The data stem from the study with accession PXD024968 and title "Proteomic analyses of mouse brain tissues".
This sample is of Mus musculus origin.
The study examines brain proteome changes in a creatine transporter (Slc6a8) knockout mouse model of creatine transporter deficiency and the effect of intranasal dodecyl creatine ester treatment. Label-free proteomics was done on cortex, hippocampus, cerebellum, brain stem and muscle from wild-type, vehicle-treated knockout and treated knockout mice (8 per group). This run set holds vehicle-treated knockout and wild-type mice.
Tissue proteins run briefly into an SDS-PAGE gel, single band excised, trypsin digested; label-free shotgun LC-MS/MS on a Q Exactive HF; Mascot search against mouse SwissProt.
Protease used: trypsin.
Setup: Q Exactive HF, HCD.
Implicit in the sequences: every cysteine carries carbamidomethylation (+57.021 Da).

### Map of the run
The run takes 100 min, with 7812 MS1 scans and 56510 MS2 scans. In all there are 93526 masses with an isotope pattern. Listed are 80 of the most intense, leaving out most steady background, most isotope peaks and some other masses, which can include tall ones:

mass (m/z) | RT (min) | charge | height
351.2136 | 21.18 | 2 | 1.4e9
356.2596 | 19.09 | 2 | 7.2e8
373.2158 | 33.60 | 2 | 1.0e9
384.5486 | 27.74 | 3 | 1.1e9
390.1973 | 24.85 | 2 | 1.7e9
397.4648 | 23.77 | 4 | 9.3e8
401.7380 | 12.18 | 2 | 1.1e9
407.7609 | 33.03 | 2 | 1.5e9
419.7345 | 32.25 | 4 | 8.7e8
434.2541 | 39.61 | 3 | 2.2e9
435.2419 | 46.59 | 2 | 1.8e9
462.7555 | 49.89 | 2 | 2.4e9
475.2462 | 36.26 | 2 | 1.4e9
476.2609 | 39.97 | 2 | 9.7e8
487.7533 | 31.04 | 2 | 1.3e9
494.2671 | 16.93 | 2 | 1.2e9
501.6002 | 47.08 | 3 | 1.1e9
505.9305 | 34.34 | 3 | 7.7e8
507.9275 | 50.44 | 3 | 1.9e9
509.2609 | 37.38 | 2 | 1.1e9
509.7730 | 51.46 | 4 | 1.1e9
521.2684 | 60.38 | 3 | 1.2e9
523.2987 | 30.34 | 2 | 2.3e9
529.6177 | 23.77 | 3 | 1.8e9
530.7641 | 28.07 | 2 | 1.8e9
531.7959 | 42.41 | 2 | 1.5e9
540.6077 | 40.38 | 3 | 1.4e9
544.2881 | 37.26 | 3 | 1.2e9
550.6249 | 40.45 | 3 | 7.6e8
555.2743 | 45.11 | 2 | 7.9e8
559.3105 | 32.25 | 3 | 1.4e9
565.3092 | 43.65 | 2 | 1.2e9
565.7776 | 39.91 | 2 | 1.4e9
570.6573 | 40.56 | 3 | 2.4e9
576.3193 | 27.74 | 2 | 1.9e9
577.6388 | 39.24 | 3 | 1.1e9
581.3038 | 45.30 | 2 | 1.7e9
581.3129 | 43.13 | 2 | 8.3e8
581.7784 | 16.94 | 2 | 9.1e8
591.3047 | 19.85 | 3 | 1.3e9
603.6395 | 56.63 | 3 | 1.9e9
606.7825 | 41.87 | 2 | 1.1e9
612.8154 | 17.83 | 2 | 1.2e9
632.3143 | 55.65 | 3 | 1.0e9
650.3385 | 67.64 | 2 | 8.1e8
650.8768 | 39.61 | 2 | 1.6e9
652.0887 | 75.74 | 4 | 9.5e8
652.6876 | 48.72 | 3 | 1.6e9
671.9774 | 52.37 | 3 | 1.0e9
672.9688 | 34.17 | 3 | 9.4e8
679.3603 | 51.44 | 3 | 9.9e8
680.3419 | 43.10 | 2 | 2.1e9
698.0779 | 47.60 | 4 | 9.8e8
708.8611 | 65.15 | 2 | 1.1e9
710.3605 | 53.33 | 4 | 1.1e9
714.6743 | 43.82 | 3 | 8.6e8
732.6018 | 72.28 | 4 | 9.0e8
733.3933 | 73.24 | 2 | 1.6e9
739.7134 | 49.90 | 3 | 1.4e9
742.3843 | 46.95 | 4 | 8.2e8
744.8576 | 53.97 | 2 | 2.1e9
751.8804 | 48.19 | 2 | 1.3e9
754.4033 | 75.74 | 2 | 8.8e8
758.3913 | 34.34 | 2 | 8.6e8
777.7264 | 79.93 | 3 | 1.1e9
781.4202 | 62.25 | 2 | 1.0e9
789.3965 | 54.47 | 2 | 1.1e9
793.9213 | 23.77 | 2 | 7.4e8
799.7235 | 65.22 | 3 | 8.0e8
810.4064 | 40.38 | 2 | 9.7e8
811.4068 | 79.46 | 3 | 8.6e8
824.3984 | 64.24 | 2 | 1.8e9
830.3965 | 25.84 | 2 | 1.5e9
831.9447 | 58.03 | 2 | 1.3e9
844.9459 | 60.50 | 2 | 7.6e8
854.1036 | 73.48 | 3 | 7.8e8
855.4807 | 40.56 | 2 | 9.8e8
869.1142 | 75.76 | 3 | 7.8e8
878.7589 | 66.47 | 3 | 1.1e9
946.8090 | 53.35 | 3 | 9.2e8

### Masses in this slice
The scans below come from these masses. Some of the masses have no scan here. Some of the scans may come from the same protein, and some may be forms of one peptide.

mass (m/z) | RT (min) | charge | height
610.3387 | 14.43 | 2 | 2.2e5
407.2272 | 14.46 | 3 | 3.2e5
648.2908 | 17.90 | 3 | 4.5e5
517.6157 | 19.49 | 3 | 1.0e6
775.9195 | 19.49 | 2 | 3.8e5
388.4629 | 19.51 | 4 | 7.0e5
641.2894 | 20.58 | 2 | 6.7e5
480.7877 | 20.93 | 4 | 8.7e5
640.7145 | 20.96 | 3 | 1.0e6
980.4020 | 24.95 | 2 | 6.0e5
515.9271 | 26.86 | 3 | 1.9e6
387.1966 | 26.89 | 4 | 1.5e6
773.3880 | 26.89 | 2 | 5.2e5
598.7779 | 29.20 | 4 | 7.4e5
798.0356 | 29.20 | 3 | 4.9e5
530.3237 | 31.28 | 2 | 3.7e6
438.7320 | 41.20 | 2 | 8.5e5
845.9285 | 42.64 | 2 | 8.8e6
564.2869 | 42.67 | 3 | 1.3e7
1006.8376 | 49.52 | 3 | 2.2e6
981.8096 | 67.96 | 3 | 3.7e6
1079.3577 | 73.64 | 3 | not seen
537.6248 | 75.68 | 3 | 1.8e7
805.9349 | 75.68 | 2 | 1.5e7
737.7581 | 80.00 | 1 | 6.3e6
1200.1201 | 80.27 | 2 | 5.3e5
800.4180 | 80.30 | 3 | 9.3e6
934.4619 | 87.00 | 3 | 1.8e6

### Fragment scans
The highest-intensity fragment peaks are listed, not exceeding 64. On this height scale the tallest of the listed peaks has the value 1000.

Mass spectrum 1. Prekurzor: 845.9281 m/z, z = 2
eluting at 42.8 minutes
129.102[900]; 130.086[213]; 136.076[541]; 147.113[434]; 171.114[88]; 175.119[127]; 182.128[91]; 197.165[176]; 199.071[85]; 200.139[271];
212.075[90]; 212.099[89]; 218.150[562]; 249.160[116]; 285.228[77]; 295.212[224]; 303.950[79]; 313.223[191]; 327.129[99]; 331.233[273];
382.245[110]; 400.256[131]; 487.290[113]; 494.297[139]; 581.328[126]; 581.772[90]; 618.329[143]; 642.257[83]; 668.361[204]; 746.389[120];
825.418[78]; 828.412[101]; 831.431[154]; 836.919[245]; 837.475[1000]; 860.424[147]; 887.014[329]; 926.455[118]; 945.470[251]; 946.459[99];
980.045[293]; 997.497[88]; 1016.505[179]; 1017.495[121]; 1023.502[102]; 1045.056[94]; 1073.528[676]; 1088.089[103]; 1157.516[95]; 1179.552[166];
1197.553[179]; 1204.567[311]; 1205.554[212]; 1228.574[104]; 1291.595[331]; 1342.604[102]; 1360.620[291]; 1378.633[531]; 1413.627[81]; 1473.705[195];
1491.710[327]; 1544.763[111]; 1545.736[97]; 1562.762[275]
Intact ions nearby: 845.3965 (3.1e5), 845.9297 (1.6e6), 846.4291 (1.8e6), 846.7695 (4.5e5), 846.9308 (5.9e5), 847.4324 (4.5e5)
Top hit: KALSSMGANYSSYLAK
Est. probability: 0.99
Protein: Troponin T, fast skeletal muscle (Tnnt3, Q9QZ47)
Peaks accounted for:
129.102[900] = y1-H2O; 130.086[213] = y1-NH3; 136.076[541] = Imm-Y; 147.113[434] = y1; 171.114[88] = ?; 175.119[127] = ?; 182.128[91] = b2-H2O; 197.165[176] = ?; 199.071[85] = ?; 200.139[271] = b2;
212.075[90] = ?; 212.099[89] = ?; 218.150[562] = y2; 249.160[116] = ?; 285.228[77] = a3; 295.212[224] = b3-H2O; 303.950[79] = ?; 313.223[191] = b3; 327.129[99] = ?; 331.233[273] = y3;
382.245[110] = b4-H2O; 400.256[131] = b4; 487.290[113] = b5; 494.297[139] = y4; 581.328[126] = y5; 581.772[90] = ?; 618.329[143] = b6; 642.257[83] = ?; 668.361[204] = y6; 746.389[120] = b8;
825.418[78] = ?; 828.412[101] = ?; 831.431[154] = y7; 836.919[245] = precursor-H2O²⁺; 837.475[1000] = ?; 860.424[147] = b9; 887.014[329] = ?; 926.455[118] = ?; 945.470[251] = y8; 946.459[99] = ?;
980.045[293] = ?; 997.497[88] = ?; 1016.505[179] = y9; 1017.495[121] = ?; 1023.502[102] = b10; 1045.056[94] = ?; 1073.528[676] = y10; 1088.089[103] = ?; 1157.516[95] = ?; 1179.552[166] = b12-H2O;
1197.553[179] = b12; 1204.567[311] = y11; 1205.554[212] = ?; 1228.574[104] = ?; 1291.595[331] = y12; 1342.604[102] = b13-H2O; 1360.620[291] = b13; 1378.633[531] = y13; 1413.627[81] = ?; 1473.705[195] = b14;
1491.710[327] = y14; 1544.763[111] = b15; 1545.736[97] = y15-NH3; 1562.762[275] = y15

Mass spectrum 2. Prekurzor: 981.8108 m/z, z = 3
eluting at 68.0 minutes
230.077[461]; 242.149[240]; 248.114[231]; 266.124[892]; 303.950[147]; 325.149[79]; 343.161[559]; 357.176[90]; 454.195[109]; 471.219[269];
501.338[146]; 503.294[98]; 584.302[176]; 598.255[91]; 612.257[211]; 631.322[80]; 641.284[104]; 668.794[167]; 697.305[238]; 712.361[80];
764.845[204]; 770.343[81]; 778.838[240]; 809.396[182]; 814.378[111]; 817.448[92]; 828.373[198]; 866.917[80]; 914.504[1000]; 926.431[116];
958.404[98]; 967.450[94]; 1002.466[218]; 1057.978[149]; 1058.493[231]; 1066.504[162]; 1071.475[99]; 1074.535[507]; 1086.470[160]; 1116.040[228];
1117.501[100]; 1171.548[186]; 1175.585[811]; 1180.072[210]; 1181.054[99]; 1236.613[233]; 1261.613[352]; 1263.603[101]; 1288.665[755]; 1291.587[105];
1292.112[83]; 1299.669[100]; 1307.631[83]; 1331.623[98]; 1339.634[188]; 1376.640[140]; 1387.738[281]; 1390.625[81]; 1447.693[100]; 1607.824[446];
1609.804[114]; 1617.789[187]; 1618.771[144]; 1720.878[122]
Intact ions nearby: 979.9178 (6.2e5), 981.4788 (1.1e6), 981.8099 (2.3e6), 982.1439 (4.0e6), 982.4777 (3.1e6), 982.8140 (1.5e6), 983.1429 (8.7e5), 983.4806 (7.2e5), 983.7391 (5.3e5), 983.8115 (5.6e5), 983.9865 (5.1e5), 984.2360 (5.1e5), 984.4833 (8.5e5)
Top hit: AGHPFM[Oxidation]WNEHLGYVLTCPSNLGTGLR
Est. probability: 0.85
Protein: Creatine kinase M-type (Ckm, P07310)
Peaks accounted for:
230.077[461] = ?; 242.149[240] = ?; 248.114[231] = b3-H2O; 266.124[892] = b3; 303.950[147] = ?; 325.149[79] = ?; 343.161[559] = ?; 357.176[90] = ?; 454.195[109] = ?; 471.219[269] = ?;
501.338[146] = ?; 503.294[98] = y5; 584.302[176] = ?; 598.255[91] = ?; 612.257[211] = b10²⁺; 631.322[80] = ?; 641.284[104] = ?; 668.794[167] = b11²⁺; 697.305[238] = b12²⁺; 712.361[80] = ?;
764.845[204] = ?; 770.343[81] = ?; 778.838[240] = b13²⁺; 809.396[182] = ?; 814.378[111] = ?; 817.448[92] = y8; 828.373[198] = b14²⁺; 866.917[80] = ?; 914.504[1000] = y9; 926.431[116] = b16-H2O²⁺;
958.404[98] = ?; 967.450[94] = ?; 1002.466[218] = ?; 1057.978[149] = ?; 1058.493[231] = ?; 1066.504[162] = ?; 1071.475[99] = ?; 1074.535[507] = y10; 1086.470[160] = ?; 1116.040[228] = ?;
1117.501[100] = ?; 1171.548[186] = ?; 1175.585[811] = y11; 1180.072[210] = ?; 1181.054[99] = ?; 1236.613[233] = ?; 1261.613[352] = ?; 1263.603[101] = ?; 1288.665[755] = y12; 1291.587[105] = b23-NH3²⁺;
1292.112[83] = ?; 1299.669[100] = ?; 1307.631[83] = ?; 1331.623[98] = ?; 1339.634[188] = y23²⁺; 1376.640[140] = b25-NH3²⁺; 1387.738[281] = y13; 1390.625[81] = ?; 1447.693[100] = ?; 1607.824[446] = y15;
1609.804[114] = ?; 1617.789[187] = ?; 1618.771[144] = ?; 1720.878[122] = y16
Likely co-fragmented peptide: NDLQLQVQAEADGLADAEERCDQLIK, 3+, precursor 981.47. Ions: b2 230.077, b3 343.161, b4 471.219, y4 501.338, b5 584.302, b6 712.361, y10 1261.613, y14 1617.789

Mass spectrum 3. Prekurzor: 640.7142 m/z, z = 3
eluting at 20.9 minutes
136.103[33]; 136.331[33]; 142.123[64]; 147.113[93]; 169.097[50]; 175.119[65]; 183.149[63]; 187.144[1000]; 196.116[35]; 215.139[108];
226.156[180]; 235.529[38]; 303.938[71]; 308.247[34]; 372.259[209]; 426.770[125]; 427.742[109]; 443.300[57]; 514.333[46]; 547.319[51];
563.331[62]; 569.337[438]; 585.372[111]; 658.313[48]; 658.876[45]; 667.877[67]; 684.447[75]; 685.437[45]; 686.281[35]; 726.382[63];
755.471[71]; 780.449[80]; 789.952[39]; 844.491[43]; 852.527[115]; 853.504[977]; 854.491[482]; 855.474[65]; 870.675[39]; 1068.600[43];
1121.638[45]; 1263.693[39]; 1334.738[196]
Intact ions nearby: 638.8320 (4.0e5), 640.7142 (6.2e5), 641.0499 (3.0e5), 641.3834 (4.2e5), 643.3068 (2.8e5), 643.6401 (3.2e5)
Top hit: TIPITREEKPAVAAAPKK
Est. probability: 0.99
Protein: Alpha-crystallin B chain (Cryab, P23927)
Peaks accounted for:
136.103[33] = ?; 136.331[33] = ?; 142.123[64] = ?; 147.113[93] = y1; 169.097[50] = internal PA; 175.119[65] = ?; 183.149[63] = ?; 187.144[1000] = a2; 196.116[35] = ?; 215.139[108] = b2;
226.156[180] = internal KP; 235.529[38] = ?; 303.938[71] = ?; 308.247[34] = ?; 372.259[209] = y3; 426.770[125] = y9²⁺; 427.742[109] = ?; 443.300[57] = y4; 514.333[46] = y5; 547.319[51] = ?;
563.331[62] = ?; 569.337[438] = y16³⁺; 585.372[111] = y6; 658.313[48] = ?; 658.876[45] = ?; 667.877[67] = ?; 684.447[75] = y7; 685.437[45] = ?; 686.281[35] = ?; 726.382[63] = internal PITREE;
755.471[71] = y8; 780.449[80] = ?; 789.952[39] = ?; 844.491[43] = y16-H2O²⁺; 852.527[115] = y9; 853.504[977] = y16²⁺; 854.491[482] = ?; 855.474[65] = ?; 870.675[39] = ?; 1068.600[43] = b9;
1121.638[45] = ?; 1263.693[39] = ?; 1334.738[196] = ?

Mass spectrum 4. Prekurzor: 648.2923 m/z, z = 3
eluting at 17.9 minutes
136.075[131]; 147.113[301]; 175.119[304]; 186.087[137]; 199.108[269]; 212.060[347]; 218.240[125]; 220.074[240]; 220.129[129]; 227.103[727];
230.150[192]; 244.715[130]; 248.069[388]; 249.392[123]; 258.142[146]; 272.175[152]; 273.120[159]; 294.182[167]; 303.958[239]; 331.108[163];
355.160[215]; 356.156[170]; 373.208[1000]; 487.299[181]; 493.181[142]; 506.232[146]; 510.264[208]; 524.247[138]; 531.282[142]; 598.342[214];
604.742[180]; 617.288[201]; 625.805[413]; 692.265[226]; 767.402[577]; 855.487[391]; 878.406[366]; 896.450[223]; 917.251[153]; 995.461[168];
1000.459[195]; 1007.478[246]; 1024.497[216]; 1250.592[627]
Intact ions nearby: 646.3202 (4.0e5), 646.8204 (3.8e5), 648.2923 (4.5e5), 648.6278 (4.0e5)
Top hit: CSTSGQAPEQEGSLHPEK selected as M+1
Est. probability: 0.90
Protein: Beta-taxilin (Txlnb, Q8VBT1)
Peaks accounted for:
136.075[131] = ?; 147.113[301] = y1; 175.119[304] = ?; 186.087[137] = internal GQ; 199.108[269] = internal PE-CO; 212.060[347] = ?; 218.240[125] = ?; 220.074[240] = a2; 220.129[129] = ?; 227.103[727] = internal PE;
230.150[192] = ?; 244.715[130] = ?; 248.069[388] = b2; 249.392[123] = ?; 258.142[146] = y2-H2O; 272.175[152] = ?; 273.120[159] = internal SGQ; 294.182[167] = ?; 303.958[239] = ?; 331.108[163] = b3-H2O;
355.160[215] = internal PEQ; 356.156[170] = ?; 373.208[1000] = y3; 487.299[181] = ?; 493.181[142] = ?; 506.232[146] = ?; 510.264[208] = y4; 524.247[138] = ?; 531.282[142] = ?; 598.342[214] = ?;
604.742[180] = ?; 617.288[201] = y11-NH3²⁺; 625.805[413] = y11²⁺; 692.265[226] = b7; 767.402[577] = y7; 855.487[391] = ?; 878.406[366] = ?; 896.450[223] = y8; 917.251[153] = ?; 995.461[168] = ?;
1000.459[195] = ?; 1007.478[246] = y9-NH3; 1024.497[216] = y9; 1250.592[627] = y11

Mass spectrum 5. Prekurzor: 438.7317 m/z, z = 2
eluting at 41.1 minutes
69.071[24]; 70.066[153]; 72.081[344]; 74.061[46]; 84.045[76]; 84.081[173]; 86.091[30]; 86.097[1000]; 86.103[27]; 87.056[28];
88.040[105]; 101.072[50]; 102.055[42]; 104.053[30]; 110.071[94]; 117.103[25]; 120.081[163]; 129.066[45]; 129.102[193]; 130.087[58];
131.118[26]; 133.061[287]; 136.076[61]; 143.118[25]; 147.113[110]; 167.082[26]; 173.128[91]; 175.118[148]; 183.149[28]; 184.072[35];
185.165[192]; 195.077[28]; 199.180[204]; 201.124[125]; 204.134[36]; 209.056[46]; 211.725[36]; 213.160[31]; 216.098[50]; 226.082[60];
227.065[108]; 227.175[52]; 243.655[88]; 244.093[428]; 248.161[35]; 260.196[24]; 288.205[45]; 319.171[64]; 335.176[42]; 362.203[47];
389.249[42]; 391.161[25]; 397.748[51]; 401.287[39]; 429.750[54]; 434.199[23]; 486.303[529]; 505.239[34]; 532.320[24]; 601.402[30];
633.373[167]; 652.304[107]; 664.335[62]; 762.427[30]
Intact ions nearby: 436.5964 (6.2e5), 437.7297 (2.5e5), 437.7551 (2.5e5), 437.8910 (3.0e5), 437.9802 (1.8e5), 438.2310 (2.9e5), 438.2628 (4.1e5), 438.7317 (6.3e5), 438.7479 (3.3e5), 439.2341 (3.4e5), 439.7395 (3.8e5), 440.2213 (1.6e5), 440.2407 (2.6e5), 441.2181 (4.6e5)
Top hit: DQFPLTR
Est. probability: 0.95
Protein: Striated muscle-specific serine/threonine-protein kinase (Speg, Q62407)
Peaks accounted for:
69.071[24] = ?; 70.066[153] = Imm-P; 72.081[344] = ?; 74.061[46] = Imm-T; 84.045[76] = Imm-Q-NH3; 84.081[173] = ?; 86.091[30] = ?; 86.097[1000] = Imm-L/I; 86.103[27] = ?; 87.056[28] = ?;
88.040[105] = a1; 101.072[50] = Imm-Q; 102.055[42] = ?; 104.053[30] = ?; 110.071[94] = ?; 117.103[25] = ?; 120.081[163] = Imm-F; 129.066[45] = ?; 129.102[193] = ?; 130.087[58] = ?;
131.118[26] = ?; 133.061[287] = ?; 136.076[61] = ?; 143.118[25] = ?; 147.113[110] = ?; 167.082[26] = ?; 173.128[91] = ?; 175.118[148] = y1; 183.149[28] = ?; 184.072[35] = ?;
185.165[192] = ?; 195.077[28] = ?; 199.180[204] = ?; 201.124[125] = ?; 204.134[36] = ?; 209.056[46] = ?; 211.725[36] = ?; 213.160[31] = ?; 216.098[50] = a2; 226.082[60] = b2-H2O;
227.065[108] = b2-NH3; 227.175[52] = ?; 243.655[88] = y4²⁺; 244.093[428] = b2; 248.161[35] = ?; 260.196[24] = ?; 288.205[45] = ?; 319.171[64] = ?; 335.176[42] = ?; 362.203[47] = ?;
389.249[42] = y3; 391.161[25] = b3; 397.748[51] = ?; 401.287[39] = ?; 429.750[54] = ?; 434.199[23] = ?; 486.303[529] = y4; 505.239[34] = ?; 532.320[24] = ?; 601.402[30] = ?;
633.373[167] = y5; 652.304[107] = ?; 664.335[62] = ?; 762.427[30] = ?

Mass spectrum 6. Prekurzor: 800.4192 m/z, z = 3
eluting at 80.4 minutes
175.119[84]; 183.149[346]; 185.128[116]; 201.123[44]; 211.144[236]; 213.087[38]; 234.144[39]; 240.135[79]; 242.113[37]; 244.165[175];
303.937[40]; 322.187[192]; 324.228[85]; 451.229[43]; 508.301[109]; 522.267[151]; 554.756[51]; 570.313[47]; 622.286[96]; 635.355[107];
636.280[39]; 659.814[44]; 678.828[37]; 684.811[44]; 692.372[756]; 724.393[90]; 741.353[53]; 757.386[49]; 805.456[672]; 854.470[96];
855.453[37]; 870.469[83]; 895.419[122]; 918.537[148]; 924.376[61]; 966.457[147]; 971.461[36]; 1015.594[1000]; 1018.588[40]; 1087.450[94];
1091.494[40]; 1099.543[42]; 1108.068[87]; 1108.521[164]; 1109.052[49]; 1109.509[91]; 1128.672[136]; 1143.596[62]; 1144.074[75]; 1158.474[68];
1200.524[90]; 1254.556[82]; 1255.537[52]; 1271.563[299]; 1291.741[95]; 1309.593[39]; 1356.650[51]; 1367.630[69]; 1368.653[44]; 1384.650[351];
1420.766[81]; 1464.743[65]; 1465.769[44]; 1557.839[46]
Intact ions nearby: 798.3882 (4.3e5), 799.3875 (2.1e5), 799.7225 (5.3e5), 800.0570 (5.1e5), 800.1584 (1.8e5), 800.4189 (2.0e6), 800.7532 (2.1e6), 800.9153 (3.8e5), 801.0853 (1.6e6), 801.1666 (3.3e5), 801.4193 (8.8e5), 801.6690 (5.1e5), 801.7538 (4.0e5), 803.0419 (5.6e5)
Top hit: IANDNSLNHEYLPILGLAEFR
Est. probability: 0.99
Protein: Aspartate aminotransferase, cytoplasmic (Got1, P05201)
Peaks accounted for:
175.119[84] = y1; 183.149[346] = internal LP-CO; 185.128[116] = b2; 201.123[44] = internal SL; 211.144[236] = internal LP; 213.087[38] = ?; 234.144[39] = ?; 240.135[79] = ?; 242.113[37] = ?; 244.165[175] = ?;
303.937[40] = ?; 322.187[192] = y2; 324.228[85] = internal LPI; 451.229[43] = y3; 508.301[109] = y9²⁺; 522.267[151] = y4; 554.756[51] = b10²⁺; 570.313[47] = ?; 622.286[96] = ?; 635.355[107] = y5;
636.280[39] = b11²⁺; 659.814[44] = ?; 678.828[37] = ?; 684.811[44] = ?; 692.372[756] = y6; 724.393[90] = ?; 741.353[53] = b13²⁺; 757.386[49] = ?; 805.456[672] = y7; 854.470[96] = ?;
855.453[37] = ?; 870.469[83] = ?; 895.419[122] = ?; 918.537[148] = y8; 924.376[61] = ?; 966.457[147] = ?; 971.461[36] = ?; 1015.594[1000] = y9; 1018.588[40] = ?; 1087.450[94] = ?;
1091.494[40] = ?; 1099.543[42] = y19-NH3²⁺; 1108.068[87] = y19²⁺; 1108.521[164] = ?; 1109.052[49] = ?; 1109.509[91] = ?; 1128.672[136] = y10; 1143.596[62] = ?; 1144.074[75] = ?; 1158.474[68] = ?;
1200.524[90] = ?; 1254.556[82] = ?; 1255.537[52] = ?; 1271.563[299] = b11; 1291.741[95] = y11; 1309.593[39] = ?; 1356.650[51] = a12; 1367.630[69] = b12-NH3; 1368.653[44] = ?; 1384.650[351] = b12;
1420.766[81] = ?; 1464.743[65] = ?; 1465.769[44] = ?; 1557.839[46] = y13

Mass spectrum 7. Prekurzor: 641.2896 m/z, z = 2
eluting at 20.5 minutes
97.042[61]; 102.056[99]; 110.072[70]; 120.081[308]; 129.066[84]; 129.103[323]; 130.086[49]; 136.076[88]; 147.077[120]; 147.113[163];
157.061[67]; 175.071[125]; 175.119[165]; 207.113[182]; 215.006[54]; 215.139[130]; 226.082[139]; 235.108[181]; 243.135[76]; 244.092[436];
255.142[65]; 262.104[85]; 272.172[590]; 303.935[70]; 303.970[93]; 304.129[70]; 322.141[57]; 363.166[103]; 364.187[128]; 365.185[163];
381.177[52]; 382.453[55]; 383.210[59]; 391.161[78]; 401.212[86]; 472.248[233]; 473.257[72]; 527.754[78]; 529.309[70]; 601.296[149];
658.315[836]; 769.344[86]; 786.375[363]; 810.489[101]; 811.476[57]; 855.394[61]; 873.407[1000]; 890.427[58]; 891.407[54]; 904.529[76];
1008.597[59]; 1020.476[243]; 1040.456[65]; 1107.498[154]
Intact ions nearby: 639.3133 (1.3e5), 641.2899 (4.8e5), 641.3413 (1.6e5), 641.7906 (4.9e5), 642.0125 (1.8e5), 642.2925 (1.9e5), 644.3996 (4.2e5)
Top hit: SSSFSQGEAEPR
Est. probability: 0.99
Protein: Striated muscle-specific serine/threonine-protein kinase (Speg, Q62407)
Peaks accounted for:
97.042[61] = ?; 102.056[99] = Imm-E; 110.072[70] = ?; 120.081[308] = Imm-F; 129.066[84] = ?; 129.103[323] = ?; 130.086[49] = ?; 136.076[88] = ?; 147.077[120] = a2; 147.113[163] = ?;
157.061[67] = b2-H2O; 175.071[125] = b2; 175.119[165] = y1; 207.113[182] = internal SF-CO; 215.006[54] = ?; 215.139[130] = ?; 226.082[139] = ?; 235.108[181] = internal SF; 243.135[76] = ?; 244.092[436] = b3-H2O;
255.142[65] = y2-NH3; 262.104[85] = b3; 272.172[590] = y2; 303.935[70] = ?; 303.970[93] = ?; 304.129[70] = internal SSF-H2O; 322.141[57] = internal SSF; 363.166[103] = internal FSQ; 364.187[128] = ?; 365.185[163] = ?;
381.177[52] = ?; 382.453[55] = ?; 383.210[59] = ?; 391.161[78] = b4-H2O; 401.212[86] = y3; 472.248[233] = y4; 473.257[72] = ?; 527.754[78] = ?; 529.309[70] = ?; 601.296[149] = y5;
658.315[836] = y6; 769.344[86] = y7-NH3; 786.375[363] = y7; 810.489[101] = ?; 811.476[57] = ?; 855.394[61] = y8-H2O; 873.407[1000] = y8; 890.427[58] = ?; 891.407[54] = ?; 904.529[76] = ?;
1008.597[59] = ?; 1020.476[243] = y9; 1040.456[65] = ?; 1107.498[154] = y10

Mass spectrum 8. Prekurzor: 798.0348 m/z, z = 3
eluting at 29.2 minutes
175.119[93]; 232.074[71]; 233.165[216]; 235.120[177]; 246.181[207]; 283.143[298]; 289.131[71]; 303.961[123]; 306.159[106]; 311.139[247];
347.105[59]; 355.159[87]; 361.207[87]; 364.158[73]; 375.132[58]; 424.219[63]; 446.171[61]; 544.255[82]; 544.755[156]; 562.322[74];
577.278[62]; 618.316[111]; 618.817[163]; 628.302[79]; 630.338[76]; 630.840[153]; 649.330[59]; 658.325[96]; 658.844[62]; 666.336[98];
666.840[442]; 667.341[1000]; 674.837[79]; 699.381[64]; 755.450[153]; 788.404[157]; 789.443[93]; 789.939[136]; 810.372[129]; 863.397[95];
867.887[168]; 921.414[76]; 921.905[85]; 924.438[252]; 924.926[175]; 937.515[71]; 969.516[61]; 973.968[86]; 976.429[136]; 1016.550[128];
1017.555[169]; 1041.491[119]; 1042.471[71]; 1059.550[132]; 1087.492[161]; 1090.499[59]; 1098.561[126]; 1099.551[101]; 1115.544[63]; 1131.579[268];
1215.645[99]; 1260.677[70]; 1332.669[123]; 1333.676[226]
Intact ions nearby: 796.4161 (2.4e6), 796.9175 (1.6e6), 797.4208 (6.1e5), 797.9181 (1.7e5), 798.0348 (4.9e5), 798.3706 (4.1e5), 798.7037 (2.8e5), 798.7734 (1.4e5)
Top hit: VDCAVLDCEDGVAENKKNEAR
Est. probability: 0.90
Protein: Citramalyl-CoA lyase, mitochondrial (Clybl, Q8R4N0)
Peaks accounted for:
175.119[93] = y1; 232.074[71] = ?; 233.165[216] = ?; 235.120[177] = ?; 246.181[207] = ?; 283.143[298] = ?; 289.131[71] = ?; 303.961[123] = ?; 306.159[106] = ?; 311.139[247] = ?;
347.105[59] = ?; 355.159[87] = ?; 361.207[87] = ?; 364.158[73] = ?; 375.132[58] = b3; 424.219[63] = ?; 446.171[61] = b4; 544.255[82] = ?; 544.755[156] = ?; 562.322[74] = ?;
577.278[62] = ?; 618.316[111] = ?; 618.817[163] = ?; 628.302[79] = ?; 630.338[76] = ?; 630.840[153] = ?; 649.330[59] = ?; 658.325[96] = b6; 658.844[62] = ?; 666.336[98] = ?;
666.840[442] = ?; 667.341[1000] = ?; 674.837[79] = ?; 699.381[64] = ?; 755.450[153] = ?; 788.404[157] = ?; 789.443[93] = ?; 789.939[136] = ?; 810.372[129] = y14²⁺; 863.397[95] = ?;
867.887[168] = y15²⁺; 921.414[76] = ?; 921.905[85] = ?; 924.438[252] = y16²⁺; 924.926[175] = ?; 937.515[71] = ?; 969.516[61] = ?; 973.968[86] = y17²⁺; 976.429[136] = ?; 1016.550[128] = ?;
1017.555[169] = ?; 1041.491[119] = ?; 1042.471[71] = ?; 1059.550[132] = y9; 1087.492[161] = ?; 1090.499[59] = ?; 1098.561[126] = ?; 1099.551[101] = ?; 1115.544[63] = ?; 1131.579[268] = ?;
1215.645[99] = y11; 1260.677[70] = ?; 1332.669[123] = ?; 1333.676[226] = ?

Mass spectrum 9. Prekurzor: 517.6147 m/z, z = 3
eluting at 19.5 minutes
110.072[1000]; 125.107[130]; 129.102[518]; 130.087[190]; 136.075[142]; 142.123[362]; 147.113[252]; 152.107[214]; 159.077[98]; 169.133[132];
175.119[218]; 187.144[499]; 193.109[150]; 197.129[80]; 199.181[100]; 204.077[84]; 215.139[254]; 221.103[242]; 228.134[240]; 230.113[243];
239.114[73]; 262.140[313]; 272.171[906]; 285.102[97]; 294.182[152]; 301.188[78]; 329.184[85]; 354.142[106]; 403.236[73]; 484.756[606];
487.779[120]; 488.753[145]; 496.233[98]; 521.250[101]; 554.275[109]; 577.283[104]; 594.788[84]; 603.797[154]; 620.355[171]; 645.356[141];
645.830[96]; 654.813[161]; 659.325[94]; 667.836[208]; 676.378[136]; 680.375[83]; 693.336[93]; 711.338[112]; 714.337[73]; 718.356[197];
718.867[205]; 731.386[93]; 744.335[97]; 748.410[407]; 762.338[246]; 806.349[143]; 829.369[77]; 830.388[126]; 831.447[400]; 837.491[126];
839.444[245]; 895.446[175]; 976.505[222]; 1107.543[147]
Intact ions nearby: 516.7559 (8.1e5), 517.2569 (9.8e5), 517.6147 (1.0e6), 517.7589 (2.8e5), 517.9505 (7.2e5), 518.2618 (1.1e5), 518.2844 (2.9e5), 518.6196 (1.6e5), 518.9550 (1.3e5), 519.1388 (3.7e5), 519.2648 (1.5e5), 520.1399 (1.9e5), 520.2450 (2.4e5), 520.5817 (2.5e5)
Top hit: RKPLNIDHLSDDK
Est. probability: 0.90
Protein: Troponin T, fast skeletal muscle (Tnnt3, Q9QZ47)
Peaks accounted for:
110.072[1000] = Imm-H; 125.107[130] = ?; 129.102[518] = y1-H2O; 130.087[190] = y1-NH3; 136.075[142] = ?; 142.123[362] = ?; 147.113[252] = y1; 152.107[214] = ?; 159.077[98] = ?; 169.133[132] = ?;
175.119[218] = ?; 187.144[499] = ?; 193.109[150] = ?; 197.129[80] = ?; 199.181[100] = ?; 204.077[84] = ?; 215.139[254] = ?; 221.103[242] = ?; 228.134[240] = ?; 230.113[243] = ?;
239.114[73] = ?; 262.140[313] = y2; 272.171[906] = ?; 285.102[97] = ?; 294.182[152] = ?; 301.188[78] = ?; 329.184[85] = ?; 354.142[106] = ?; 403.236[73] = ?; 484.756[606] = ?;
487.779[120] = b8²⁺; 488.753[145] = ?; 496.233[98] = ?; 521.250[101] = ?; 554.275[109] = ?; 577.283[104] = y5; 594.788[84] = ?; 603.797[154] = ?; 620.355[171] = ?; 645.356[141] = b11²⁺;
645.830[96] = ?; 654.813[161] = ?; 659.325[94] = ?; 667.836[208] = ?; 676.378[136] = ?; 680.375[83] = ?; 693.336[93] = ?; 711.338[112] = ?; 714.337[73] = y6; 718.356[197] = ?;
718.867[205] = ?; 731.386[93] = ?; 744.335[97] = ?; 748.410[407] = ?; 762.338[246] = ?; 806.349[143] = ?; 829.369[77] = y7; 830.388[126] = ?; 831.447[400] = ?; 837.491[126] = b7;
839.444[245] = ?; 895.446[175] = ?; 976.505[222] = ?; 1107.543[147] = ?

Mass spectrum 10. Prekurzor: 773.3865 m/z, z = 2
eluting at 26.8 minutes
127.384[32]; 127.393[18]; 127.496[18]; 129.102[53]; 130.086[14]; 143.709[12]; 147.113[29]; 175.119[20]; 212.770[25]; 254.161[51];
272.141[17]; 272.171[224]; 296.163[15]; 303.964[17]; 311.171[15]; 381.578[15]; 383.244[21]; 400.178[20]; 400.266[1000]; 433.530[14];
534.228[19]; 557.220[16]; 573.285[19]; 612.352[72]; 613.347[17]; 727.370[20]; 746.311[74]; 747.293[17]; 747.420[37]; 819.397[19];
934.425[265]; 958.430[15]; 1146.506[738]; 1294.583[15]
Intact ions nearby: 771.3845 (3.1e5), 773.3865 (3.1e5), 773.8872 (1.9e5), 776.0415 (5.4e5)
Top hit: LTADFRDDPDPRK
Est. probability: 0.90
Protein: Aspartate aminotransferase, cytoplasmic (Got1, P05201)
Peaks accounted for:
127.384[32] = ?; 127.393[18] = ?; 127.496[18] = ?; 129.102[53] = y1-H2O; 130.086[14] = y1-NH3; 143.709[12] = ?; 147.113[29] = y1; 175.119[20] = ?; 212.770[25] = ?; 254.161[51] = internal PR;
272.141[17] = ?; 272.171[224] = ?; 296.163[15] = ?; 303.964[17] = ?; 311.171[15] = ?; 381.578[15] = ?; 383.244[21] = y3-NH3; 400.178[20] = ?; 400.266[1000] = y3; 433.530[14] = ?;
534.228[19] = internal DFRD; 557.220[16] = ?; 573.285[19] = y9²⁺; 612.352[72] = y5; 613.347[17] = ?; 727.370[20] = y6; 746.311[74] = ?; 747.293[17] = ?; 747.420[37] = ?; 819.397[19] = b7;
934.425[265] = b8; 958.430[15] = ?; 1146.506[738] = b10; 1294.583[15] = ?

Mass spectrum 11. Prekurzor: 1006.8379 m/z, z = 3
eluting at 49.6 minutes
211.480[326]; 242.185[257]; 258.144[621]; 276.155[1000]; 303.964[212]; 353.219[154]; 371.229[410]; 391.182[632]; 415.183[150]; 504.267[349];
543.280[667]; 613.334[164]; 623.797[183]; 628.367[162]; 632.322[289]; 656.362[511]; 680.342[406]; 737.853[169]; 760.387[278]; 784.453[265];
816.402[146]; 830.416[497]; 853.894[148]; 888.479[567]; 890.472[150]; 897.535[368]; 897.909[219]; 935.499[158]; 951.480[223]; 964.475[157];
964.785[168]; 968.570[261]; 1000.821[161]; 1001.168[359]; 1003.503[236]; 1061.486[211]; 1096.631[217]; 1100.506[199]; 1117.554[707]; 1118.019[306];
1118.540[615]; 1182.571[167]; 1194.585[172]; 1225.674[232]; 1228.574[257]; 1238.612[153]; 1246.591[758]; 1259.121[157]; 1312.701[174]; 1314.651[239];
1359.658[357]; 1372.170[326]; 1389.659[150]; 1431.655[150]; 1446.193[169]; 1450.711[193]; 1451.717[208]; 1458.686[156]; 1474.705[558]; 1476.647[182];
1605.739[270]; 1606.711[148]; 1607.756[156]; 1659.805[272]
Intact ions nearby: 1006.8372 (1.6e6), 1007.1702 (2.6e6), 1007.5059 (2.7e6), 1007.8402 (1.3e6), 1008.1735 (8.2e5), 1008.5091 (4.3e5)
Top hit: RKEITSHFQ[Deamidated]TTLTDIQTQIEQQSER
Est. probability: 0.40
Could also be: R[Deamidated]KEITSHFQTTLTDIQTQIEQQSER, probability 0.20
The peaks do not settle the modification site.
Protein: Beta-taxilin (Txlnb, Q8VBT1), if the peptide is right
Fragments explained for the first candidate:
211.480[326] = ?; 242.185[257] = ?; 258.144[621] = ?; 276.155[1000] = ?; 303.964[212] = ?; 353.219[154] = ?; 371.229[410] = internal KEI; 391.182[632] = ?; 415.183[150] = ?; 504.267[349] = ?;
543.280[667] = ?; 613.334[164] = ?; 623.797[183] = y10²⁺; 628.367[162] = b5; 632.322[289] = ?; 656.362[511] = ?; 680.342[406] = y11²⁺; 737.853[169] = y12²⁺; 760.387[278] = ?; 784.453[265] = ?;
816.402[146] = ?; 830.416[497] = b14²⁺; 853.894[148] = ?; 888.479[567] = ?; 890.472[150] = ?; 897.535[368] = ?; 897.909[219] = ?; 935.499[158] = ?; 951.480[223] = ?; 964.475[157] = ?;
964.785[168] = ?; 968.570[261] = ?; 1000.821[161] = precursor-H2O³⁺; 1001.168[359] = precursor-NH3³⁺; 1003.503[236] = ?; 1061.486[211] = ?; 1096.631[217] = ?; 1100.506[199] = y9-H2O; 1117.554[707] = ?; 1118.019[306] = ?;
1118.540[615] = y9; 1182.571[167] = ?; 1194.585[172] = ?; 1225.674[232] = ?; 1228.574[257] = y10-H2O; 1238.612[153] = ?; 1246.591[758] = y10; 1259.121[157] = ?; 1312.701[174] = ?; 1314.651[239] = b22²⁺;
1359.658[357] = y11; 1372.170[326] = ?; 1389.659[150] = ?; 1431.655[150] = ?; 1446.193[169] = ?; 1450.711[193] = ?; 1451.717[208] = ?; 1458.686[156] = ?; 1474.705[558] = y12; 1476.647[182] = ?;
1605.739[270] = ?; 1606.711[148] = ?; 1607.756[156] = ?; 1659.805[272] = b14

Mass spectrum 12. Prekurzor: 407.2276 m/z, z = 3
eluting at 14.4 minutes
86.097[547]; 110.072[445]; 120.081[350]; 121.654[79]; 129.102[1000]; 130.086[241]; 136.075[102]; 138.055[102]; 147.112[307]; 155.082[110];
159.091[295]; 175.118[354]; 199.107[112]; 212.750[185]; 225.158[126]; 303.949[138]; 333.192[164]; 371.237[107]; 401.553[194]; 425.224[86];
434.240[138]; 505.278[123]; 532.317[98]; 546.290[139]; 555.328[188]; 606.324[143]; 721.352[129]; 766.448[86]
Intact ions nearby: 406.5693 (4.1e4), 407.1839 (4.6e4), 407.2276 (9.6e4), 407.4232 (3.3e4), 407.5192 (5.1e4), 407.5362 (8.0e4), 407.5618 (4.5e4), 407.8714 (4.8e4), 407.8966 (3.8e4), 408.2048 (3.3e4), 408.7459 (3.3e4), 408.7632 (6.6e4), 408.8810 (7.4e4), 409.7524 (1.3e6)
Top hit: KLEKDTATWK
Est. probability: 0.99
Protein: Beta-taxilin (Txlnb, Q8VBT1)
Peaks accounted for:
86.097[547] = Imm-L/I; 110.072[445] = ?; 120.081[350] = ?; 121.654[79] = ?; 129.102[1000] = y1-H2O; 130.086[241] = y1-NH3; 136.075[102] = ?; 138.055[102] = ?; 147.112[307] = y1; 155.082[110] = ?;
159.091[295] = Imm-W; 175.118[354] = ?; 199.107[112] = ?; 212.750[185] = ?; 225.158[126] = b2-NH3; 303.949[138] = ?; 333.192[164] = y2; 371.237[107] = ?; 401.553[194] = precursor-NH3³⁺; 425.224[86] = y7²⁺;
434.240[138] = y3; 505.278[123] = y4; 532.317[98] = ?; 546.290[139] = y9²⁺; 555.328[188] = ?; 606.324[143] = y5; 721.352[129] = y6; 766.448[86] = ?

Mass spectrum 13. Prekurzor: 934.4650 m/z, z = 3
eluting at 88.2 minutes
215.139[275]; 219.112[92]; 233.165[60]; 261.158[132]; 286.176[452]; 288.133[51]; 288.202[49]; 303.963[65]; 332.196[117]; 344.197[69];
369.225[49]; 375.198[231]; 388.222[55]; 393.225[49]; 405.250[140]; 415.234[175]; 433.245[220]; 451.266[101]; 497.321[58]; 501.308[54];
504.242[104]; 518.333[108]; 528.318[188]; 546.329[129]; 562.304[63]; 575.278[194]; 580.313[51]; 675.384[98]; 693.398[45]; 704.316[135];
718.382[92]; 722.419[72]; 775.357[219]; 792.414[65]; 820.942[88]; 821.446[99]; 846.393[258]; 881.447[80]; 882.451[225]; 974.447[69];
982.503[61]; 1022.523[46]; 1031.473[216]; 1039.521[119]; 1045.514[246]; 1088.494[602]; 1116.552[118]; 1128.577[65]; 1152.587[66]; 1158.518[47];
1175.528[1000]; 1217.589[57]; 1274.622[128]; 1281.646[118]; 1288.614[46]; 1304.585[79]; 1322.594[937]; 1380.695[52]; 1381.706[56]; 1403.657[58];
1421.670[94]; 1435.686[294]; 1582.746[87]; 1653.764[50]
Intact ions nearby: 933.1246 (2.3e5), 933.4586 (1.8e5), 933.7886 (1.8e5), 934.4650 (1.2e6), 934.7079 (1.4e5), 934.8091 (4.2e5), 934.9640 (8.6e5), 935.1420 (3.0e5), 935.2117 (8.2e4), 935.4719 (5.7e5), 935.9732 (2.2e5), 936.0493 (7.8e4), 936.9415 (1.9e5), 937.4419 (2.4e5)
Top hit: LGFGGPVGPEAGLEVFGTAYCSALYLR
Est. probability: 0.90
Protein: Glycerol-3-phosphate phosphatase (Pgp, Q8CHP8)
Peaks accounted for:
215.139[275] = ?; 219.112[92] = ?; 233.165[60] = ?; 261.158[132] = ?; 286.176[452] = ?; 288.133[51] = ?; 288.202[49] = y2; 303.963[65] = ?; 332.196[117] = ?; 344.197[69] = ?;
369.225[49] = ?; 375.198[231] = b4; 388.222[55] = ?; 393.225[49] = ?; 405.250[140] = ?; 415.234[175] = ?; 433.245[220] = ?; 451.266[101] = y3; 497.321[58] = ?; 501.308[54] = ?;
504.242[104] = ?; 518.333[108] = ?; 528.318[188] = ?; 546.329[129] = ?; 562.304[63] = ?; 575.278[194] = ?; 580.313[51] = ?; 675.384[98] = ?; 693.398[45] = ?; 704.316[135] = ?;
718.382[92] = ?; 722.419[72] = y6; 775.357[219] = ?; 792.414[65] = ?; 820.942[88] = ?; 821.446[99] = ?; 846.393[258] = ?; 881.447[80] = ?; 882.451[225] = y7; 974.447[69] = ?;
982.503[61] = b11; 1022.523[46] = ?; 1031.473[216] = ?; 1039.521[119] = b12; 1045.514[246] = y8; 1088.494[602] = ?; 1116.552[118] = y9; 1128.577[65] = ?; 1152.587[66] = b13; 1158.518[47] = ?;
1175.528[1000] = ?; 1217.589[57] = y10; 1274.622[128] = y11; 1281.646[118] = b14; 1288.614[46] = ?; 1304.585[79] = ?; 1322.594[937] = ?; 1380.695[52] = b15; 1381.706[56] = b15 isotope; 1403.657[58] = y12-H2O;
1421.670[94] = y12; 1435.686[294] = ?; 1582.746[87] = ?; 1653.764[50] = ?

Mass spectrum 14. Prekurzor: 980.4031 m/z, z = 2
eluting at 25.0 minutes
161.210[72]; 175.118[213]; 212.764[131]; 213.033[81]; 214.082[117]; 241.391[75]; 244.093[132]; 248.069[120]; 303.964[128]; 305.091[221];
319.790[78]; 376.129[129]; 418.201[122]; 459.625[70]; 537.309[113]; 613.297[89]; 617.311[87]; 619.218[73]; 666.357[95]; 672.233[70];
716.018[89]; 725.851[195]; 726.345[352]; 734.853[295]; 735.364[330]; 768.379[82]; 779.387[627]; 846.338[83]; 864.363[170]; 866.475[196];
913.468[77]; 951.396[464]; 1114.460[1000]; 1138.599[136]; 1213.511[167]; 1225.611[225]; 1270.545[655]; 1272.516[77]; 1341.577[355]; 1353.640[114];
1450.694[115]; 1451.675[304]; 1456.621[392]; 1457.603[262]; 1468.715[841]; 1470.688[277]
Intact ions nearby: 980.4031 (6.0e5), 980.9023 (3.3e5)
Top hit: SCGAQDAGVYSCSAQNER
Est. probability: 0.99
Protein: Striated muscle-specific serine/threonine-protein kinase (Speg, Q62407)
Peaks accounted for:
161.210[72] = ?; 175.118[213] = y1; 212.764[131] = ?; 213.033[81] = ?; 214.082[117] = ?; 241.391[75] = ?; 244.093[132] = internal QD; 248.069[120] = b2; 303.964[128] = ?; 305.091[221] = b3;
319.790[78] = ?; 376.129[129] = b4; 418.201[122] = y3; 459.625[70] = ?; 537.309[113] = ?; 613.297[89] = ?; 617.311[87] = y5; 619.218[73] = b6; 666.357[95] = ?; 672.233[70] = b7-H2O;
716.018[89] = ?; 725.851[195] = ?; 726.345[352] = ?; 734.853[295] = ?; 735.364[330] = ?; 768.379[82] = ?; 779.387[627] = ?; 846.338[83] = b9; 864.363[170] = y7; 866.475[196] = ?;
913.468[77] = ?; 951.396[464] = y8; 1114.460[1000] = y9; 1138.599[136] = ?; 1213.511[167] = y10; 1225.611[225] = ?; 1270.545[655] = y11; 1272.516[77] = ?; 1341.577[355] = y12; 1353.640[114] = ?;
1450.694[115] = ?; 1451.675[304] = ?; 1456.621[392] = y13; 1457.603[262] = ?; 1468.715[841] = ?; 1470.688[277] = ?

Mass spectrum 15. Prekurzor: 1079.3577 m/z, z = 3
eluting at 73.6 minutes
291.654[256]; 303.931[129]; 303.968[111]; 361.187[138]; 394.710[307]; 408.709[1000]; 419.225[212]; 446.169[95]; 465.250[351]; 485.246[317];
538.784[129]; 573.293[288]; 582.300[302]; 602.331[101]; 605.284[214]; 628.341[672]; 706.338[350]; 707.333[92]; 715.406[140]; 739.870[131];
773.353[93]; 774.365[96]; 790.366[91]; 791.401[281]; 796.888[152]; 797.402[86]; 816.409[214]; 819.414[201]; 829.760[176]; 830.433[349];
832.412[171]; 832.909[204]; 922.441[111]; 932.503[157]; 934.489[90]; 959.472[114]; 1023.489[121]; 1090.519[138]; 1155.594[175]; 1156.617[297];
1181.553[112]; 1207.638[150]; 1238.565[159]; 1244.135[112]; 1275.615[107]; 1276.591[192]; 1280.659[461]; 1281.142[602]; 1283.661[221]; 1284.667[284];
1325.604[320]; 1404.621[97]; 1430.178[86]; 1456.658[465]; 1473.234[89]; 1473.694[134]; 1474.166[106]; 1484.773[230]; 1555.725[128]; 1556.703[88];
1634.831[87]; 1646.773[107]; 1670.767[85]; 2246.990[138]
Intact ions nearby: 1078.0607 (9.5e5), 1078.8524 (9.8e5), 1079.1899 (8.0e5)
Top hit: not identified

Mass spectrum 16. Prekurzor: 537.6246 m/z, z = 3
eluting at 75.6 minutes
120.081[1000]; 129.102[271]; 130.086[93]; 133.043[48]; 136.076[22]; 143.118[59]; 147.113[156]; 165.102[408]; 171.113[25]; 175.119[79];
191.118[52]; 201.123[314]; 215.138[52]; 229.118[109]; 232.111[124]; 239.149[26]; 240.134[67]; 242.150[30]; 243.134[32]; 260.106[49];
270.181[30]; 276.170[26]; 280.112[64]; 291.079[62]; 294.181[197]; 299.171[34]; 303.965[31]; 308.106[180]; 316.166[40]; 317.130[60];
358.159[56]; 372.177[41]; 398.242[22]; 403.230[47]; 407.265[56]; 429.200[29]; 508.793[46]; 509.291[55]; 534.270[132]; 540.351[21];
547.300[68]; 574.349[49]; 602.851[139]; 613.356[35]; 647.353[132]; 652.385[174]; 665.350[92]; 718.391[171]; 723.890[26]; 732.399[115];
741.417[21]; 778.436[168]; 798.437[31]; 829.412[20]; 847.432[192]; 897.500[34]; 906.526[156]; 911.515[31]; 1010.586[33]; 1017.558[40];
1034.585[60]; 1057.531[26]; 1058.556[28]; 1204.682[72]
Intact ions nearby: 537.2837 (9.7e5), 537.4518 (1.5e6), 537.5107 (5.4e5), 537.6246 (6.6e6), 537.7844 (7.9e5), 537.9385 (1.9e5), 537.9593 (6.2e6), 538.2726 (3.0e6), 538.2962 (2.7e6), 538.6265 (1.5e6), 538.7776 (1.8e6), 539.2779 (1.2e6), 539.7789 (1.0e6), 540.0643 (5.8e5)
Top hit: FCVGLQKIEEIFK
Est. probability: 0.99
Protein: Creatine kinase M-type (Ckm, P07310)
Peaks accounted for:
120.081[1000] = Imm-F; 129.102[271] = y1-H2O; 130.086[93] = y1-NH3; 133.043[48] = Imm-C(cam); 136.076[22] = ?; 143.118[59] = internal GL-CO; 147.113[156] = y1; 165.102[408] = ?; 171.113[25] = internal GL; 175.119[79] = ?;
191.118[52] = ?; 201.123[314] = ?; 215.138[52] = internal IE-CO; 229.118[109] = ?; 232.111[124] = internal CV-CO; 239.149[26] = ?; 240.134[67] = ?; 242.150[30] = internal LQ; 243.134[32] = internal IE; 260.106[49] = internal CV;
270.181[30] = internal VGL; 276.170[26] = y2-H2O; 280.112[64] = a2; 291.079[62] = ?; 294.181[197] = y2; 299.171[34] = internal GLQ; 303.965[31] = ?; 308.106[180] = b2; 316.166[40] = ?; 317.130[60] = internal CVG;
358.159[56] = ?; 372.177[41] = internal IEE; 398.242[22] = internal VGLQ; 403.230[47] = ?; 407.265[56] = y3; 429.200[29] = ?; 508.793[46] = y8-H2O²⁺; 509.291[55] = y8-NH3²⁺; 534.270[132] = ?; 540.351[21] = ?;
547.300[68] = ?; 574.349[49] = ?; 602.851[139] = y10²⁺; 613.356[35] = ?; 647.353[132] = ?; 652.385[174] = y11²⁺; 665.350[92] = y5; 718.391[171] = ?; 723.890[26] = ?; 732.399[115] = y12²⁺;
741.417[21] = ?; 778.436[168] = y6; 798.437[31] = ?; 829.412[20] = ?; 847.432[192] = ?; 897.500[34] = ?; 906.526[156] = y7; 911.515[31] = ?; 1010.586[33] = ?; 1017.558[40] = y8-NH3;
1034.585[60] = y8; 1057.531[26] = ?; 1058.556[28] = ?; 1204.682[72] = y10
Likely co-fragmented peptide: DLEALMLDR, 2+, precursor 538.28. Ions: y1 175.119, b2 229.118, b3 358.159, y3 403.230, b4 429.200, y4 534.270, y5 647.353, y6 718.391, y7 847.432

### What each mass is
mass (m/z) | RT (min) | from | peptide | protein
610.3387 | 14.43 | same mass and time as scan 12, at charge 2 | KLEKDTATWK | Txlnb
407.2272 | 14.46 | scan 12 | KLEKDTATWK | Txlnb
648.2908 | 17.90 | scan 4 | CSTSGQAPEQEGSLHPEK selected as M+1 | Txlnb
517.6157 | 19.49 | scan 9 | RKPLNIDHLSDDK | Tnnt3
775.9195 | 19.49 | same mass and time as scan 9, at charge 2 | RKPLNIDHLSDDK | Tnnt3
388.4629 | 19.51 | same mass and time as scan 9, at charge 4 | RKPLNIDHLSDDK | Tnnt3
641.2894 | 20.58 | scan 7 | SSSFSQGEAEPR | Speg
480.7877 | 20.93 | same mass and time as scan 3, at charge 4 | TIPITREEKPAVAAAPKK | Cryab
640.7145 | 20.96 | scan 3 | TIPITREEKPAVAAAPKK | Cryab
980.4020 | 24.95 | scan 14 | SCGAQDAGVYSCSAQNER | Speg
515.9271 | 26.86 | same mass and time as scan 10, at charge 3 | LTADFRDDPDPRK | Got1
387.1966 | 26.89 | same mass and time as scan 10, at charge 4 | LTADFRDDPDPRK | Got1
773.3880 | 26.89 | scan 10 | LTADFRDDPDPRK | Got1
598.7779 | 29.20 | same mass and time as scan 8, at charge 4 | VDCAVLDCEDGVAENKKNEAR | Clybl
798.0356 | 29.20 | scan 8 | VDCAVLDCEDGVAENKKNEAR | Clybl
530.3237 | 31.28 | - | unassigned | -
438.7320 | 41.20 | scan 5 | DQFPLTR | Speg
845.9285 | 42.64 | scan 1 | KALSSMGANYSSYLAK | Tnnt3
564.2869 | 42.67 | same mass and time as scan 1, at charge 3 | KALSSMGANYSSYLAK | Tnnt3
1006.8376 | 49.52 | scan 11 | RKEITSHFQ[Deamidated]TTLTDIQTQIEQQSER (only a guess) | Txlnb, if the peptide is right
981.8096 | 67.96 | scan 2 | AGHPFM[Oxidation]WNEHLGYVLTCPSNLGTGLR | Ckm
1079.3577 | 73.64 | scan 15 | unassigned | -
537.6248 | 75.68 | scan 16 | FCVGLQKIEEIFK | Ckm
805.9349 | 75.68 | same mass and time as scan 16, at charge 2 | FCVGLQKIEEIFK | Ckm
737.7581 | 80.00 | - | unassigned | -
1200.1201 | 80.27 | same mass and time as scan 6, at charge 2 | IANDNSLNHEYLPILGLAEFR | Got1
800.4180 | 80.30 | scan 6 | IANDNSLNHEYLPILGLAEFR | Got1
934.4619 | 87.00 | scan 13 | LGFGGPVGPEAGLEVFGTAYCSALYLR | Pgp

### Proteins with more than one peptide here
- Scans 1 and 9: 2 peptides of Troponin T, fast skeletal muscle (Tnnt3, Q9QZ47). These scans cover residues 159-174 and 197-209 of its 272 residues.
- Scans 2 and 16: 2 peptides of Creatine kinase M-type (Ckm, P07310). These scans cover residues 253-265 and 267-292 of its 381 residues.
- Scans 4 and 12: 2 peptides of Beta-taxilin (Txlnb, Q8VBT1). These scans cover residues 36-53 and 400-409 of its 685 residues. Scan 11 may belong here too.
- Scans 5, 7 and 14: 3 peptides of Striated muscle-specific serine/threonine-protein kinase (Speg, Q62407). These scans cover residues 99-116, 599-605 and 2133-2144 of its 3262 residues.
- Scans 6 and 10: 2 peptides of Aspartate aminotransferase, cytoplasmic (Got1, P05201). These scans cover residues 21-33 and 61-81 of its 413 residues.